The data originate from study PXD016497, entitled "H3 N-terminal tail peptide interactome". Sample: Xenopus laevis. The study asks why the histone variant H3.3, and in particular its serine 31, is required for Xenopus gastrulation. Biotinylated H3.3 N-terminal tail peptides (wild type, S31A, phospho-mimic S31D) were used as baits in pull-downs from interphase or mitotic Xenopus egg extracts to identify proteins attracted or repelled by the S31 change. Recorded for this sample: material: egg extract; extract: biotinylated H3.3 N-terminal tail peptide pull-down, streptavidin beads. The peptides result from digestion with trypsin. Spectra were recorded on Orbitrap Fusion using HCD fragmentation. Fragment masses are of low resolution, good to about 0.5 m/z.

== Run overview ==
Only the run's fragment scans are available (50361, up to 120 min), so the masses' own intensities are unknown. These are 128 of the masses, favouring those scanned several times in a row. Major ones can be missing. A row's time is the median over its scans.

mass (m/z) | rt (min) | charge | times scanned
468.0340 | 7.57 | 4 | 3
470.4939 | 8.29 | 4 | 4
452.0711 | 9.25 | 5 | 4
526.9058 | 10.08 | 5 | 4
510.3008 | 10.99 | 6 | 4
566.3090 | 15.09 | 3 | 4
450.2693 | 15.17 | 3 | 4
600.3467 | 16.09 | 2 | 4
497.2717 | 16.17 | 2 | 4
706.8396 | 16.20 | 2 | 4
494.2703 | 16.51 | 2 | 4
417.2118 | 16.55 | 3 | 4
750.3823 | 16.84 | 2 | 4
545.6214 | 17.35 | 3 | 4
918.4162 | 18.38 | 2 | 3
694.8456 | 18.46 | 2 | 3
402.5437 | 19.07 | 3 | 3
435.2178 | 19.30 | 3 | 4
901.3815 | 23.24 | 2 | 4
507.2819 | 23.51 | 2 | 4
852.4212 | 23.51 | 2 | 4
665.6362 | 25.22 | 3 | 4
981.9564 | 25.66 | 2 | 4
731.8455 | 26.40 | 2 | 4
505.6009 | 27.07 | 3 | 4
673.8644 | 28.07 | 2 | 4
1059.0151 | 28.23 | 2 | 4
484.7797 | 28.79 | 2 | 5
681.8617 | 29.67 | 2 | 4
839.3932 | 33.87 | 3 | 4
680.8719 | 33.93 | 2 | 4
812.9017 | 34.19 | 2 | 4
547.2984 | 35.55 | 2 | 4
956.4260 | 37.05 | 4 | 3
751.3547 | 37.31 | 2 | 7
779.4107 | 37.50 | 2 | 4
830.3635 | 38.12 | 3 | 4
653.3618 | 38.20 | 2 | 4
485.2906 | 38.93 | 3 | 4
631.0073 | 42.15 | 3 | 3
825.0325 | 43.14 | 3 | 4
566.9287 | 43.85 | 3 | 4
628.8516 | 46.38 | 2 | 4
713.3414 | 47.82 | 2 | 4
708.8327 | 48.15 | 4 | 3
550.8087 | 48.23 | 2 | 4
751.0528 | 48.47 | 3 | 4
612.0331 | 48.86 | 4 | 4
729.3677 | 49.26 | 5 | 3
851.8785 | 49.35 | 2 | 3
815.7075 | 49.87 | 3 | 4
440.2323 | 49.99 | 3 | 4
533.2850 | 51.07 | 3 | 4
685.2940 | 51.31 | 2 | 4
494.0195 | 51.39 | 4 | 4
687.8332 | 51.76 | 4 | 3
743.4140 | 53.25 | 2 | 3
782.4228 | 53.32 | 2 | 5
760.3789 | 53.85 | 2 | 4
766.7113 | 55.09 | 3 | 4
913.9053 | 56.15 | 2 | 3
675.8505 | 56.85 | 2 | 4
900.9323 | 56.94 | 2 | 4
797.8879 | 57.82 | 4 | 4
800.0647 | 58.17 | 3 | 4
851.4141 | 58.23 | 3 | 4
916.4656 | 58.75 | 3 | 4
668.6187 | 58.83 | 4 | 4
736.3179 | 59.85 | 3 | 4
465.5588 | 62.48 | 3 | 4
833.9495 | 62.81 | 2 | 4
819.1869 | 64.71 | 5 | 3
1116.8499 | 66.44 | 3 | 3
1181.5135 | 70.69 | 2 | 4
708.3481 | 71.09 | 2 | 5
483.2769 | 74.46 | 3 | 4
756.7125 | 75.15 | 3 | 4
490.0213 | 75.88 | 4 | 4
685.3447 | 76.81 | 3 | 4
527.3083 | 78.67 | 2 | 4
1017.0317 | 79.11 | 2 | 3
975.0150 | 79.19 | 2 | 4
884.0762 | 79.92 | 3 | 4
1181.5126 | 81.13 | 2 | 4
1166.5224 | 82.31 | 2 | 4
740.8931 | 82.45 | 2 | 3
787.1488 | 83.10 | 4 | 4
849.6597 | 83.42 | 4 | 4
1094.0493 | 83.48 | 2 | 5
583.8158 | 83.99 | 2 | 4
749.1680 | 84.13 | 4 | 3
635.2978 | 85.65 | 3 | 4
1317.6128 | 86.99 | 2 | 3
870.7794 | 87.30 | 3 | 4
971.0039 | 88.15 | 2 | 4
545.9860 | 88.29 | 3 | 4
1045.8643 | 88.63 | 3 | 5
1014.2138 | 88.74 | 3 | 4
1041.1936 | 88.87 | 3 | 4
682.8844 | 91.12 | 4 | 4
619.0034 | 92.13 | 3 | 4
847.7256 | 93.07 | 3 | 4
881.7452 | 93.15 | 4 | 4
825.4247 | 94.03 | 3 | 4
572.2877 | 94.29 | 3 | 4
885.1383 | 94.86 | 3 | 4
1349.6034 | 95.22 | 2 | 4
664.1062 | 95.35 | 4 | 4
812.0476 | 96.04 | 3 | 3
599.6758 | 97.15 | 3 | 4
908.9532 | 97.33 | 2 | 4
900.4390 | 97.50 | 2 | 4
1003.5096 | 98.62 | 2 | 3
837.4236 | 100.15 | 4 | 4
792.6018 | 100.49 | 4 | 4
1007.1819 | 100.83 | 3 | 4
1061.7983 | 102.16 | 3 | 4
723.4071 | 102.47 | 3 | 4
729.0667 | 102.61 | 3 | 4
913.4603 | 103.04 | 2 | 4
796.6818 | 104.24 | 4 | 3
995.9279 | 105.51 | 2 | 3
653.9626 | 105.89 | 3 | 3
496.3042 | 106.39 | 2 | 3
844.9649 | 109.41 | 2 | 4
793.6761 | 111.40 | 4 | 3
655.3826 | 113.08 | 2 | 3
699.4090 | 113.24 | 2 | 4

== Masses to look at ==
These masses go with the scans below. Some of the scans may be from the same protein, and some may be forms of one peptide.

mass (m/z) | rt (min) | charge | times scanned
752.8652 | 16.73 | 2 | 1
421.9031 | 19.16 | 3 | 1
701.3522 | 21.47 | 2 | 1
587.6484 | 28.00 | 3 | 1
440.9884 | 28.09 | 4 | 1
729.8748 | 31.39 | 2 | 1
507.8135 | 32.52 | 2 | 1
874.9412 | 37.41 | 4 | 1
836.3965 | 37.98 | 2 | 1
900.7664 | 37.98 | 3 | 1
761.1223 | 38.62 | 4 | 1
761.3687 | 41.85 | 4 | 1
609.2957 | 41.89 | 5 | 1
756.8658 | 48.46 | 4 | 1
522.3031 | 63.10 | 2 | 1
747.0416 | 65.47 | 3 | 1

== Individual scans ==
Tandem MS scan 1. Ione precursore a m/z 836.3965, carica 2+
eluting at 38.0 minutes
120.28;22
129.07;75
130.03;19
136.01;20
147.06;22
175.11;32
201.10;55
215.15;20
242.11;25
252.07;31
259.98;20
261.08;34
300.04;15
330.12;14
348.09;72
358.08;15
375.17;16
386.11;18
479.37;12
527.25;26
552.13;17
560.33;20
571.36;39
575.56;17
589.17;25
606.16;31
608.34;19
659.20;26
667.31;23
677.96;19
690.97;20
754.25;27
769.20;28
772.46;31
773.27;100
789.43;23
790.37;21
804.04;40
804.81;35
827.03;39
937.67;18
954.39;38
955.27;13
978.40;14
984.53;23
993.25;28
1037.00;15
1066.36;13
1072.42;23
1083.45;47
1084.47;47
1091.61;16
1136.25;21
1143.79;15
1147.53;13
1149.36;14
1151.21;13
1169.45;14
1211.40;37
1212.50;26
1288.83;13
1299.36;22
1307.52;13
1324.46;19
Sequence: EAFLKEAESYENNK
Confidence: 99%
Protein: Gamma-soluble NSF attachment protein (napg.L, Q2VPG7)
Peak identities: y1-H2O = 129.07, Imm-Y = 136.01, y1 = 147.06, b2 = 201.10, y2 = 261.08, b3-H2O = 330.12, b3 = 348.09, y3-NH3 = 358.08, y3 = 375.17, b5-H2O = 571.36, b5 = 589.17, y10 2+ = 606.16, y5 = 667.31, y6 = 754.25, b7 = 789.43, precursor-H2O 2+ = 827.03, y8 = 954.39, y8 iso1 = 955.27, y9-NH3 = 1066.36, y9 = 1083.45, y10 = 1211.40, y10 iso1 = 1212.50, y11-NH3 = 1307.52, y11 = 1324.46

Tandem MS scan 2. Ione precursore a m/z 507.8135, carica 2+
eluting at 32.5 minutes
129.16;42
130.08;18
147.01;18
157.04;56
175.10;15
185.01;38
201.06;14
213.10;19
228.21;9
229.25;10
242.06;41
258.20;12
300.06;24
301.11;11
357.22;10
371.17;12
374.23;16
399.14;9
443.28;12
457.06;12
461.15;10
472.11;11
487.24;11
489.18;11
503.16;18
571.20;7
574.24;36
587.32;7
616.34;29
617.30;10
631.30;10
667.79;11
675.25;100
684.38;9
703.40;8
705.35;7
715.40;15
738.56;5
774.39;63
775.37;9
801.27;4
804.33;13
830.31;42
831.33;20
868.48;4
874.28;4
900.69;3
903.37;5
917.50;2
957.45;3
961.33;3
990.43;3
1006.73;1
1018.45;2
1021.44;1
Sequence: ALDVLEKVK
Confidence: 99%
Protein: a variant or close relative of T-complex protein 1 subunit zeta (cct6a.L, A0A1L8HG76)
Peak identities: y1-H2O = 129.16, y1 = 147.01, a2 = 157.04, b2 = 185.01, b3 = 300.06, y3-NH3 = 357.22, a4 = 371.17, y3 = 374.23, b4 = 399.14, y8 2+ = 472.11, y4 = 503.16, y5 = 616.34, y5 iso1 = 617.30, y6 = 715.40, y7 = 830.31, y7 iso1 = 831.33, b8 = 868.48

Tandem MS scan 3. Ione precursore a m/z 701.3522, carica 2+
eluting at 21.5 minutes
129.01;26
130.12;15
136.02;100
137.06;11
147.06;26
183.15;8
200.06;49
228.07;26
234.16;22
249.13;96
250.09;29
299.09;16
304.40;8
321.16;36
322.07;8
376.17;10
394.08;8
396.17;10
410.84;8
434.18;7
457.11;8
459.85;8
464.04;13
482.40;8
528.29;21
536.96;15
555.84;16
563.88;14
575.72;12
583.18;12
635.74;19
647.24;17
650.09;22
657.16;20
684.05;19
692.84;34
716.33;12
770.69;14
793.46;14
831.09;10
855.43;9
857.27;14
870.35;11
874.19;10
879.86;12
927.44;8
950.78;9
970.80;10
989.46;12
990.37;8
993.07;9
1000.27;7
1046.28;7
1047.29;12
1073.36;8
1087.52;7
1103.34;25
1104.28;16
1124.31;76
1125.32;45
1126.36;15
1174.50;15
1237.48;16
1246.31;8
Sequence: NLANDQVEAATQK
Confidence: 99%
Protein: La-related protein 1B isoform X1 (larp1b.S, A0A8J1M1E6)
Peak identities: y1-H2O = 129.01, y1 = 147.06, a2 = 200.06, b2 = 228.07, b3 = 299.09, y3 = 376.17, b4-NH3 = 396.17, b5 = 528.29, y6 = 647.24, y9 = 989.46, y9 iso1 = 990.37, y10 = 1103.34, y10 iso1 = 1104.28, y11 = 1174.50, b12-H2O = 1237.48

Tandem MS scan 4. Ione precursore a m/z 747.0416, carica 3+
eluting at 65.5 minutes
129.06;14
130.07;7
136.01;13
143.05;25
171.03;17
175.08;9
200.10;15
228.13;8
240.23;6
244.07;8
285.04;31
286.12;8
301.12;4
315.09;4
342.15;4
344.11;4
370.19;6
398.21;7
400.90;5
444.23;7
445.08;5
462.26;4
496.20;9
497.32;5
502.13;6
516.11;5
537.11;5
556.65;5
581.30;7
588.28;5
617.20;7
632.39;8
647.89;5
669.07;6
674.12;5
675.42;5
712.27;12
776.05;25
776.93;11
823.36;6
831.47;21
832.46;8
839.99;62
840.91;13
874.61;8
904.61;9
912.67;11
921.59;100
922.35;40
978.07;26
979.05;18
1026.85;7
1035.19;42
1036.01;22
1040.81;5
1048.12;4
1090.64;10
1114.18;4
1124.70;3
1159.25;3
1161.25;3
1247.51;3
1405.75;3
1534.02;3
Sequence: AVNLYQQSASVFENEDRLR
Confidence: 99%
Protein: Gamma-soluble NSF attachment protein (napg.L, Q2VPG7)
Peak identities: Imm-Y = 136.01, a2 or b3 2+ = 143.05, b2 = 171.03, y1 = 175.08, b3 = 285.04, a4 = 370.19, b4 = 398.21, y3 = 444.23, b11 2+ = 581.30, y12 2+ = 712.27, y13 2+ = 776.05, y14 2+ = 839.99, b8 = 904.61, y15-H2O 2+ = 912.67, y15 2+ = 921.59, y16 2+ = 978.07, y17 2+ = 1035.19, y10-NH3 = 1247.51

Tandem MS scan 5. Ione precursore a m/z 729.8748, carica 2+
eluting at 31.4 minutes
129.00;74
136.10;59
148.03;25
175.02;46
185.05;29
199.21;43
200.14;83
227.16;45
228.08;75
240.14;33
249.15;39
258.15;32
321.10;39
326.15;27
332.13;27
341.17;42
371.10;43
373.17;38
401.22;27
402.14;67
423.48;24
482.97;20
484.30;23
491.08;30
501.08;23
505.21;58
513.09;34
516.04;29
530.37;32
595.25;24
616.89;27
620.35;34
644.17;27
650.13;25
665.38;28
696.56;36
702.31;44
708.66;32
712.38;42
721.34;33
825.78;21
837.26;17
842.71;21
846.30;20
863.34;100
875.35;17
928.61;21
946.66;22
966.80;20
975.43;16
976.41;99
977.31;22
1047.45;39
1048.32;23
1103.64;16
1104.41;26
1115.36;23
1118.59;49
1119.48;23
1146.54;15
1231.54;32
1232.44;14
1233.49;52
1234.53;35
Sequence: NILAATTNEEPASK
Confidence: 99%
Protein: La-related protein 1B isoform X1 (larp1b.S, A0A8J1M1E6)
Peak identities: y1-H2O = 129.00, a2 = 200.14, b2 = 228.08, b3 = 341.17, y4 = 402.14, y8 = 875.35, y9 = 976.41, y9 iso1 = 977.31, y10 = 1047.45, y10 iso1 = 1048.32, y11 = 1118.59, y11 iso1 = 1119.48, y12 = 1231.54, y12 iso1 = 1232.44

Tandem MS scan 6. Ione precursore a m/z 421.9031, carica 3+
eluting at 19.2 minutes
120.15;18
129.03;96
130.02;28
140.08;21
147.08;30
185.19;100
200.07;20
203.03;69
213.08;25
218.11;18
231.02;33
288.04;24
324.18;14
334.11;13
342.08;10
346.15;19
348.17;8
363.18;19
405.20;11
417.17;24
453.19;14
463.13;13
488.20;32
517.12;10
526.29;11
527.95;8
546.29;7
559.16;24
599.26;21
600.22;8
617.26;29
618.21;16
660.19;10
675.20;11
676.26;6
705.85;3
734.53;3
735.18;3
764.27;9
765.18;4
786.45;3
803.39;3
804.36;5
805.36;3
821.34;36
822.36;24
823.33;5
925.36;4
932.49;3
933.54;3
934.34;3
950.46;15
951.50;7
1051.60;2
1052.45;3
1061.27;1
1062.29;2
Sequence: IVTEGFEAAKAK
Confidence: 99%
Protein: T-complex protein 1 subunit zeta (cct6a.L, A0A1L8HG76)
Peak identities: y1-H2O = 129.03, y1 = 147.08, a2 = 185.19, y2-H2O = 200.07, b2 = 213.08, y2 = 218.11, b6 2+ = 324.18, y3 = 346.15, y4 = 417.17, y5 = 488.20, y10 2+ = 526.29, b11 2+ = 559.16, y6-H2O = 599.26, y6 = 617.26, y6 iso1 = 618.21, y7 = 764.27, y7 iso1 = 765.18, y8-H2O = 803.39, y8-NH3 = 804.36, y8-NH3 iso1 = 805.36, y8 = 821.34, y8 iso1 = 822.36, y9-H2O = 932.49, y9 = 950.46, y9 iso1 = 951.50, y10 = 1051.60

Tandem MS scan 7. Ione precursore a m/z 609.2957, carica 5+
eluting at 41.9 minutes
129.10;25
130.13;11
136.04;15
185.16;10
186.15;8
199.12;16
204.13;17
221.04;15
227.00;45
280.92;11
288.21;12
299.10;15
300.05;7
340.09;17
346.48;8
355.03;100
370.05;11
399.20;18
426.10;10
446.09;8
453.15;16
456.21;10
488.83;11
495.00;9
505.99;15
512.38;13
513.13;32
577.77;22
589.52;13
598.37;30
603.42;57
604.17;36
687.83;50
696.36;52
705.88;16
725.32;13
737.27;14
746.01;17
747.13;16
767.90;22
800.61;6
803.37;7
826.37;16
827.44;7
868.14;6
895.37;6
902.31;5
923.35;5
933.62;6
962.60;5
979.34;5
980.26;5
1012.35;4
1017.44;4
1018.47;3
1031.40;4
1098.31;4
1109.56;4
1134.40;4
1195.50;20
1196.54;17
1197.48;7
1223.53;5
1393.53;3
Sequence: QEHQREN[+0.9840]GQDVSVPELPSGQTVIGHDGK
Confidence: 65%
Other candidates: Q[+0.9840]EHQRENGQDVSVPELPSGQTVIGHDGK, probability 15%; QEHQR[+0.9840]ENGQDVSVPELPSGQTVIGHDGK, probability 5%; other, probability 15%
These differ only in where the modification sits.
Protein: Apoptosis regulatory protein Siva (XELAEV_18039747mg, A0A974H8M9)
Peak identities under the best match: y1-H2O = 129.10, y2 = 204.13, b5 2+ = 340.09, y4 = 456.21, y15 3+ = 512.38, y5 = 513.13, y12 2+ = 598.37, b10-H2O 2+ = 603.42, y7 = 725.32, y22 3+ or b13-H2O 2+ = 746.01, y15 2+ = 767.90, b14 2+ = 803.37, y8 = 826.37, y8 iso1 = 827.44, b15 2+ = 868.14, a7 = 895.37, b7 = 923.35, b8 = 980.26, y11 = 1098.31, y12 = 1195.50, y12 iso1 = 1196.54, b10 = 1223.53, y26 2+ = 1393.53

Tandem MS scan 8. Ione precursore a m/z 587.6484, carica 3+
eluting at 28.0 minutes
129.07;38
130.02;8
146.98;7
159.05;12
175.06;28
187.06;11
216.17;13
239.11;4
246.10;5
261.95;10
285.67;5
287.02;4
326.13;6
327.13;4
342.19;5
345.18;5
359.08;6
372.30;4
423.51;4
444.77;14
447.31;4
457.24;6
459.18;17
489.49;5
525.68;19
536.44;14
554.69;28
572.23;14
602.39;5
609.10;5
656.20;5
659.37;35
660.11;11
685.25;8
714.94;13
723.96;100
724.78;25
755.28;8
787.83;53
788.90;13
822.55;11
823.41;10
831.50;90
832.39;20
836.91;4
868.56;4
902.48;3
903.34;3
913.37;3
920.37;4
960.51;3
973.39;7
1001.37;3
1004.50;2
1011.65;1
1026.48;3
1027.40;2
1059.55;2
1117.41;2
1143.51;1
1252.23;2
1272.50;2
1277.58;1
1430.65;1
Sequence: VSKEMDRETLINVAR
Confidence: 99%
Protein: T-complex protein 1 subunit zeta (cct6a.L, A0A1L8HG76)
Peak identities: a2 = 159.05, y1 = 175.06, b2 = 187.06, y2 = 246.10, y3 = 345.18, y4 = 459.18, y13 3+ = 525.68, y9 2+ = 536.44, y14 3+ = 554.69, y5 = 572.23, y11 2+ = 659.37, y6 = 685.25, y12-H2O 2+ = 714.94, y12 2+ = 723.96, y13 2+ = 787.83, y14-H2O 2+ = 822.55, y14 2+ = 831.50

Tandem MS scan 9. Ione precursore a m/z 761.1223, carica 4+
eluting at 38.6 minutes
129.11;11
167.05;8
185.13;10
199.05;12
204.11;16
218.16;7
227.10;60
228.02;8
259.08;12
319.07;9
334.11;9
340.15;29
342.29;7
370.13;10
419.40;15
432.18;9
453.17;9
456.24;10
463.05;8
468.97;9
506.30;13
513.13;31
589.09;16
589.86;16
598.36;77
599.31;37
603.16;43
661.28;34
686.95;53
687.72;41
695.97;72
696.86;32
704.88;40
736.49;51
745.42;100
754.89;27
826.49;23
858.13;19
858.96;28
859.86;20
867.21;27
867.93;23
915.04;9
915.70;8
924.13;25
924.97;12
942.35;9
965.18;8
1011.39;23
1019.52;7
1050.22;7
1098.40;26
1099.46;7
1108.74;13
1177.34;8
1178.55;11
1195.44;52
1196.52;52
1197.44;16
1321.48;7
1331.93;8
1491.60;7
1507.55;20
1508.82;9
Sequence: QEHQRENGQDVSVPELPSGQTVIGHDGK
Confidence: 99%
Protein: Apoptosis regulatory protein Siva (XELAEV_18039747mg, A0A974H8M9)
Peak identities: y2 = 204.11, y3 = 319.07, b5 2+ = 340.15, y4 = 456.24, y10 2+ or y15-H2O 3+ = 506.30, y5 = 513.13, y12 2+ = 598.36, b11 2+ or b5-H2O = 661.28, b12 2+ = 704.88, y22 3+ = 745.42, y8 = 826.49, b15 2+ = 867.21, b16-H2O 2+ = 915.04, b16 2+ = 924.13, y10 = 1011.39, y11 = 1098.40, b20 2+ or y22-H2O 2+ = 1108.74, y12-H2O = 1177.34, y12-NH3 = 1178.55, y12 = 1195.44, b11 = 1321.48, b13 = 1507.55

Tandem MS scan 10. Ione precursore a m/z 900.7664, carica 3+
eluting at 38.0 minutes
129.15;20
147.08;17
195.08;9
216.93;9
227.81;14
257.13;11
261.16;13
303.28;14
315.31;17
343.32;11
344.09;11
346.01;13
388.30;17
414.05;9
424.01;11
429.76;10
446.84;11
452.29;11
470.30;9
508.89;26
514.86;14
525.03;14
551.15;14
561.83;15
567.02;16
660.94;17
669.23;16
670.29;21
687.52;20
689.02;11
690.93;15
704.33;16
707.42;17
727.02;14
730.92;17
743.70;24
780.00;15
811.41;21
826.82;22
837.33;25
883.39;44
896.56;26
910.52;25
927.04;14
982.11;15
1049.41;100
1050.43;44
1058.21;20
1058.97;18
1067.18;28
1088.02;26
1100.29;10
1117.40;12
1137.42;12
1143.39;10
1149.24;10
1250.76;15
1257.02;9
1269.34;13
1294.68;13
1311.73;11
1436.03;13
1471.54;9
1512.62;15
Sequence: QSQQLPGPGGGAGPSSSSAPSSSSSAGTLR
Confidence: 45%
Other candidates: other, probability 55%
Protein: E3 ubiquitin-protein ligase COP1 isoform X1 (cop1.S, A0A8J0V735), if the peptide is right
Peak identities: b3 = 344.09, b16 2+ = 704.33, b19 2+ = 826.82, y11 = 1049.41, y11 iso1 = 1050.43, y14 = 1294.68

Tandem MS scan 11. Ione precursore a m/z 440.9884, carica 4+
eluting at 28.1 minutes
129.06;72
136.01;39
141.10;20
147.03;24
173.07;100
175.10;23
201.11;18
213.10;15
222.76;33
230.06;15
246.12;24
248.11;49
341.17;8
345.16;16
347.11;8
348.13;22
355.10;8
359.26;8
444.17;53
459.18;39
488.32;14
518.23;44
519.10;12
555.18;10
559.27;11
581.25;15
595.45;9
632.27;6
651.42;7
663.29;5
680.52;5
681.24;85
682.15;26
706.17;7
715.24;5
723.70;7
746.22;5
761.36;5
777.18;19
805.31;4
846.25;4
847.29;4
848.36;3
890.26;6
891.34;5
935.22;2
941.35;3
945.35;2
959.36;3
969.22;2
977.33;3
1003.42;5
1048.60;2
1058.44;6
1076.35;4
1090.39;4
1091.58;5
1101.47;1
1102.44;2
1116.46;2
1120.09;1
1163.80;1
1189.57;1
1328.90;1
Same neutral mass as scan 8, at another charge and at about the same time. Recurring here: scan 8's y1, y2, y3, y4 and y12 2+.
Sequence: VSKEMDRETLINVAR
Confidence: 99%
Protein: T-complex protein 1 subunit zeta (cct6a.L, A0A1L8HG76)
Peak identities: y3 2+ = 173.07, y1 = 175.10, b4 2+ = 222.76, y4 2+ = 230.06, y2 = 246.12, y3 = 345.16, b4 = 444.17, y4 = 459.18, b8 2+ = 488.32, b10 2+ = 595.45, y12 2+ = 723.70, b7 = 846.25, b9-H2O = 1058.44, b9 = 1076.35, b10 = 1189.57

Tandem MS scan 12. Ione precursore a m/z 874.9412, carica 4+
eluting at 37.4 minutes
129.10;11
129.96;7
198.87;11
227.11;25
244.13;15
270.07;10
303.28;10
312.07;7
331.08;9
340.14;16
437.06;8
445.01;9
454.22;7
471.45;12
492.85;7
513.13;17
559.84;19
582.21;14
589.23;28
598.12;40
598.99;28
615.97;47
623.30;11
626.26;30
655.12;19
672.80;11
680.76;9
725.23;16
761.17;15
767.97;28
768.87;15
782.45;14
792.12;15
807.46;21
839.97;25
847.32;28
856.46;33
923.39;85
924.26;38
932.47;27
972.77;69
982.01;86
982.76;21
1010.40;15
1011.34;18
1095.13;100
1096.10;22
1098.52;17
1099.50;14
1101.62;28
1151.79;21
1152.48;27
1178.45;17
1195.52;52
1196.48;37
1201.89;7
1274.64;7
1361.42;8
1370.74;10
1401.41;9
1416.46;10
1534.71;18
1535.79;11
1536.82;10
Against scan 9, this peptide measures about 455.28 Da heavier. The peaks in common include scan 9's y5, y10, y11, y12 and y12 2+. Shifted by that mass, divided by the ion's charge: scan 9's b12 2+ to 932.47 (b17 2+ here), b15 2+ to 1095.13 (b20 2+ here), b16 2+ to 1151.79 (b21 2+ here).
Sequence: AVVGKQEHQREN[+0.9840]GQDVSVPELPSGQTVIGHDGK
Confidence: 60%
Other candidates: AVVGKQEHQRENGQ[+0.9840]DVSVPELPSGQTVIGHDGK, probability 10%; AVVGKQEHQ[+0.9840]RENGQDVSVPELPSGQTVIGHDGK, probability 10%; AVVGKQ[+0.9840]EHQRENGQDVSVPELPSGQTVIGHDGK, probability 5%; other, probability 15%
These differ only in where the modification sits.
Protein: Apoptosis regulatory protein Siva (XELAEV_18039747mg, A0A974H8M9)
Peak identities under the best match: y1-H2O = 129.10, b3 = 270.07, y5 = 513.13, y12 2+ = 598.12, y6 = 626.26, y13 2+ or b18 3+ = 655.12, y7 = 725.23, b17-H2O 2+ or y26-H2O 3+ = 923.39, b17 2+ = 932.47, b18 2+ = 982.01, y10 = 1011.34, b20 2+ = 1095.13, y11 = 1098.52, y11 iso1 = 1099.50, b21 2+ = 1151.79, y12 = 1195.52, y12 iso1 = 1196.48, y15 = 1534.71, y15 iso1 = 1535.79

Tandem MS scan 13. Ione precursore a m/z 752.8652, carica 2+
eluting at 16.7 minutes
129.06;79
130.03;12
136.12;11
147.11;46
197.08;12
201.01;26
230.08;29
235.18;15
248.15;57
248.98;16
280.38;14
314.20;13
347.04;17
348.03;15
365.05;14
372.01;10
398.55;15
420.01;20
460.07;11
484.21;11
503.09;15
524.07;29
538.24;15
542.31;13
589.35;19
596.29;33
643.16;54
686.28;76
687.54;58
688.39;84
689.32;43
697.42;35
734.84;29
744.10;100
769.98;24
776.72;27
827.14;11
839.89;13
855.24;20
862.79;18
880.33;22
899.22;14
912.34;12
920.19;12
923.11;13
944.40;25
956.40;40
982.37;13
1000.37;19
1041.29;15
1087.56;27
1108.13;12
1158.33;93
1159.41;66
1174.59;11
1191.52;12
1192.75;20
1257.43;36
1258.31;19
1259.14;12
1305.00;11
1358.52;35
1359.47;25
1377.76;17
Sequence: [+42.0106]-AAEGEQRATSDVTK
Confidence: 99%
Protein: Dynein axonemal assembly factor 5 (dnaaf5, A0JMW2)
Peak identities: y1-H2O = 129.06, y1 = 147.11, y2-H2O = 230.08, y2 = 248.15, b3 = 314.20, y3 = 347.04, y11 2+ = 596.29, precursor-H2O 2+ = 744.10, b8 = 855.24, b9 = 956.40, b11 = 1158.33, b11 iso1 = 1159.41, y11-NH3 = 1174.59, y11 = 1191.52, b12 = 1257.43, b12 iso1 = 1258.31, b13 = 1358.52, b13 iso1 = 1359.47

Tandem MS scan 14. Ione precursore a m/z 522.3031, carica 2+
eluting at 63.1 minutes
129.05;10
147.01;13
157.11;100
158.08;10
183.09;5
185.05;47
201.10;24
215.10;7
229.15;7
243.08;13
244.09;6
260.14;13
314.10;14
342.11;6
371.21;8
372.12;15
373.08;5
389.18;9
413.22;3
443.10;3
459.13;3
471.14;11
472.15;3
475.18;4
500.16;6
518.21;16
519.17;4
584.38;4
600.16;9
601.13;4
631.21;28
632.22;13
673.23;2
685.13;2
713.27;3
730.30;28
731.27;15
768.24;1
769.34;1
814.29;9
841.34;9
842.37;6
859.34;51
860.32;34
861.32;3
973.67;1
Sequence: ALEVLEEIK
Confidence: 99%
Protein: T-complex protein 1 subunit zeta (cct6a.L, A0A1L8HG76)
Peak identities: y1-H2O = 129.05, y1 = 147.01, a2 = 157.11, b2 = 185.05, y2-NH3 = 243.08, y2 = 260.14, b3 = 314.10, y3-H2O = 371.21, y3-NH3 = 372.12, y3-NH3 iso1 = 373.08, y3 = 389.18, b4 = 413.22, y4-H2O = 500.16, y4 = 518.21, y4 iso1 = 519.17, y5 = 631.21, y5 iso1 = 632.22, y6-NH3 = 713.27, y6 = 730.30, y6 iso1 = 731.27, y7-H2O = 841.34, y7 = 859.34, y7 iso1 = 860.32

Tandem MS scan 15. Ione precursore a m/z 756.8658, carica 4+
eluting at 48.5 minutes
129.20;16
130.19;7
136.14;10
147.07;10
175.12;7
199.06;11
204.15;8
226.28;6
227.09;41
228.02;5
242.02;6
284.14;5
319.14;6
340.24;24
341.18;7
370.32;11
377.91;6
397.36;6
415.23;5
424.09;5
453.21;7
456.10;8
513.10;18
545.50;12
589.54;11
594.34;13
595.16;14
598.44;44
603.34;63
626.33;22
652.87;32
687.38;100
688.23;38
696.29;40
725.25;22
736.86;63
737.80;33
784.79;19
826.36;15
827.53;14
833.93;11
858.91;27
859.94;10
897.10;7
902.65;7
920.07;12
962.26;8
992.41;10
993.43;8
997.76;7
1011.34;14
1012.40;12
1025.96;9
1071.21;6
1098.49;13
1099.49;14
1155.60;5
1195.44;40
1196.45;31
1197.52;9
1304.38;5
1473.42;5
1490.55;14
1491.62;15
Relative to scan 9, this peptide measures about 17.03 Da lighter. Shared peaks include scan 9's y3, y4, y5, y8, y10, y11, y12 and y12 2+. Shifted by that mass, divided by the ion's charge: scan 9's b11 to 1304.38, b12 2+ to 696.29, b13 to 1490.55, b15 2+ to 858.91.
Sequence: [-17.0265]-QEHQRENGQDVSVPELPSGQTVIGHDGK
Confidence: 99%
Protein: Apoptosis regulatory protein Siva (XELAEV_18039747mg, A0A974H8M9)
Peak identities: y1 = 147.07, y2 = 204.15, y3 = 319.14, b3 = 377.91, b7 2+ = 453.21, y4 = 456.10, y5 = 513.10, y16 3+ or b9 2+ = 545.50, y12 2+ = 598.44, b10 2+ = 603.34, y6 = 626.33, b11 2+ = 652.87, b12 2+ = 696.29, y7 = 725.25, y8 = 826.36, b15 2+ = 858.91, b25 3+ = 902.65, b8 = 962.26, y10 = 1011.34, y11 = 1098.49, y12 = 1195.44, y12 iso1 = 1196.45, b11 = 1304.38, b13-NH3 = 1473.42, b13 = 1490.55, b13 iso1 = 1491.62

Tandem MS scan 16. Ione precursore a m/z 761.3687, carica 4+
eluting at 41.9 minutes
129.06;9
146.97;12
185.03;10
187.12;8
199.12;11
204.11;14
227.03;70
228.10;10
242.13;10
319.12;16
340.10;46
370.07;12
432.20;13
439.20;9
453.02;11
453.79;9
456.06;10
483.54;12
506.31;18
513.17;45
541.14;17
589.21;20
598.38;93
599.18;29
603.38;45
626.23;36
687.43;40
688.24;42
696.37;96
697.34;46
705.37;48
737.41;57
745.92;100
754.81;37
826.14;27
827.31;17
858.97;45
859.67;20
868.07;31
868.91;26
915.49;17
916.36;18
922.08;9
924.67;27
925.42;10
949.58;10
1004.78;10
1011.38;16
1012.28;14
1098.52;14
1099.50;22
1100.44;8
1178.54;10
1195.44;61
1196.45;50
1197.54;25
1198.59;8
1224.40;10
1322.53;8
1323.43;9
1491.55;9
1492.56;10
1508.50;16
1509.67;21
Against scan 9, the neutral mass is about 0.99 Da heavier. The peaks in common include scan 9's y4, y5, y8, y10, y11, y12, y12 2+ and y22 3+.
Sequence: QEHQREN[+0.9840]GQDVSVPELPSGQTVIGHDGK
Confidence: 75%
Other candidates: QEHQRENGQ[+0.9840]DVSVPELPSGQTVIGHDGK, probability 10%; Q[+0.9840]EHQRENGQDVSVPELPSGQTVIGHDGK, probability 5%; QEHQ[+0.9840]RENGQDVSVPELPSGQTVIGHDGK, probability 5%
These differ only in where the modification sits.
Protein: Apoptosis regulatory protein Siva (XELAEV_18039747mg, A0A974H8M9)
Peak identities under the best match: y1-H2O = 129.06, y1 = 146.97, y2 = 204.11, y3 = 319.12, b5 2+ = 340.10, y4 = 456.06, y10 2+ or y15-H2O 3+ = 506.31, y5 = 513.17, y12 2+ = 598.38, y6 = 626.23, y20 3+ = 688.24, b12 2+ = 705.37, y22 3+ = 745.92, b13 2+ = 754.81, y8 = 826.14, y8 iso1 = 827.31, b15-H2O 2+ = 858.97, b15 2+ = 868.07, b16-H2O 2+ = 915.49, b16 2+ = 924.67, y10 = 1011.38, y11 = 1098.52, y12-NH3 = 1178.54, y12 = 1195.44, y12 iso1 = 1196.45, b11 = 1322.53, b13-NH3 = 1491.55, b13-NH3 iso1 = 1492.56, b13 = 1508.50

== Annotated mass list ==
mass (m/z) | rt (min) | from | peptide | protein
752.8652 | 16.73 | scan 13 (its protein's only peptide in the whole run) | [+42.0106]-AAEGEQRATSDVTK | dnaaf5 (rests on one peptide)
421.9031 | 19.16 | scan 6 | IVTEGFEAAKAK | cct6a.L
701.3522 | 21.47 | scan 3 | NLANDQVEAATQK | larp1b.S
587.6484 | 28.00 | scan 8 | VSKEMDRETLINVAR | cct6a.L
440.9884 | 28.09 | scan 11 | VSKEMDRETLINVAR | cct6a.L
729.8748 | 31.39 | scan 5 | NILAATTNEEPASK | larp1b.S
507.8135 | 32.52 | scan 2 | ALDVLEKVK | a variant or close relative of cct6a.L
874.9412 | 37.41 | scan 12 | AVVGKQEHQREN[+0.9840]GQDVSVPELPSGQTVIGHDGK (site uncertain) | Apoptosis regulatory protein Siva (A0A974H8M9)
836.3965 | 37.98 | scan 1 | EAFLKEAESYENNK | napg.L
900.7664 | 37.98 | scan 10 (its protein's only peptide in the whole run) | QSQQLPGPGGGAGPSSSSAPSSSSSAGTLR (only a guess) | cop1.S, if the peptide is right (rests on one peptide)
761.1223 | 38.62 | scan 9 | QEHQRENGQDVSVPELPSGQTVIGHDGK | Apoptosis regulatory protein Siva (A0A974H8M9)
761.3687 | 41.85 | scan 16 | QEHQREN[+0.9840]GQDVSVPELPSGQTVIGHDGK (site uncertain) | Apoptosis regulatory protein Siva (A0A974H8M9)
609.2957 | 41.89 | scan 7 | QEHQREN[+0.9840]GQDVSVPELPSGQTVIGHDGK (site uncertain) | Apoptosis regulatory protein Siva (A0A974H8M9)
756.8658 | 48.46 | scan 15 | [-17.0265]-QEHQRENGQDVSVPELPSGQTVIGHDGK | Apoptosis regulatory protein Siva (A0A974H8M9)
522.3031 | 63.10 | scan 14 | ALEVLEEIK | cct6a.L
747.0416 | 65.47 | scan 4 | AVNLYQQSASVFENEDRLR | napg.L

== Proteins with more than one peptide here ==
- Scans 1 and 4: 2 peptides of Gamma-soluble NSF attachment protein (napg.L, Q2VPG7). These scans cover residues 56-69 and 133-151 of its 314 residues.
- Scans 2, 6, 8, 11 and 14: 4 peptides of T-complex protein 1 subunit zeta (cct6a.L, A0A1L8HG76) or of its close relatives.
- Scans 3 and 5: 2 peptides of La-related protein 1B isoform X1 (larp1b.S, A0A8J1M1E6). These scans cover residues 186-199 and 228-240 of its 1059 residues.
- Scans 7, 9, 12, 15 and 16: 2 peptides of Apoptosis regulatory protein Siva (XELAEV_18039747mg, A0A974H8M9). These scans cover residues 52-84 of its 174 residues.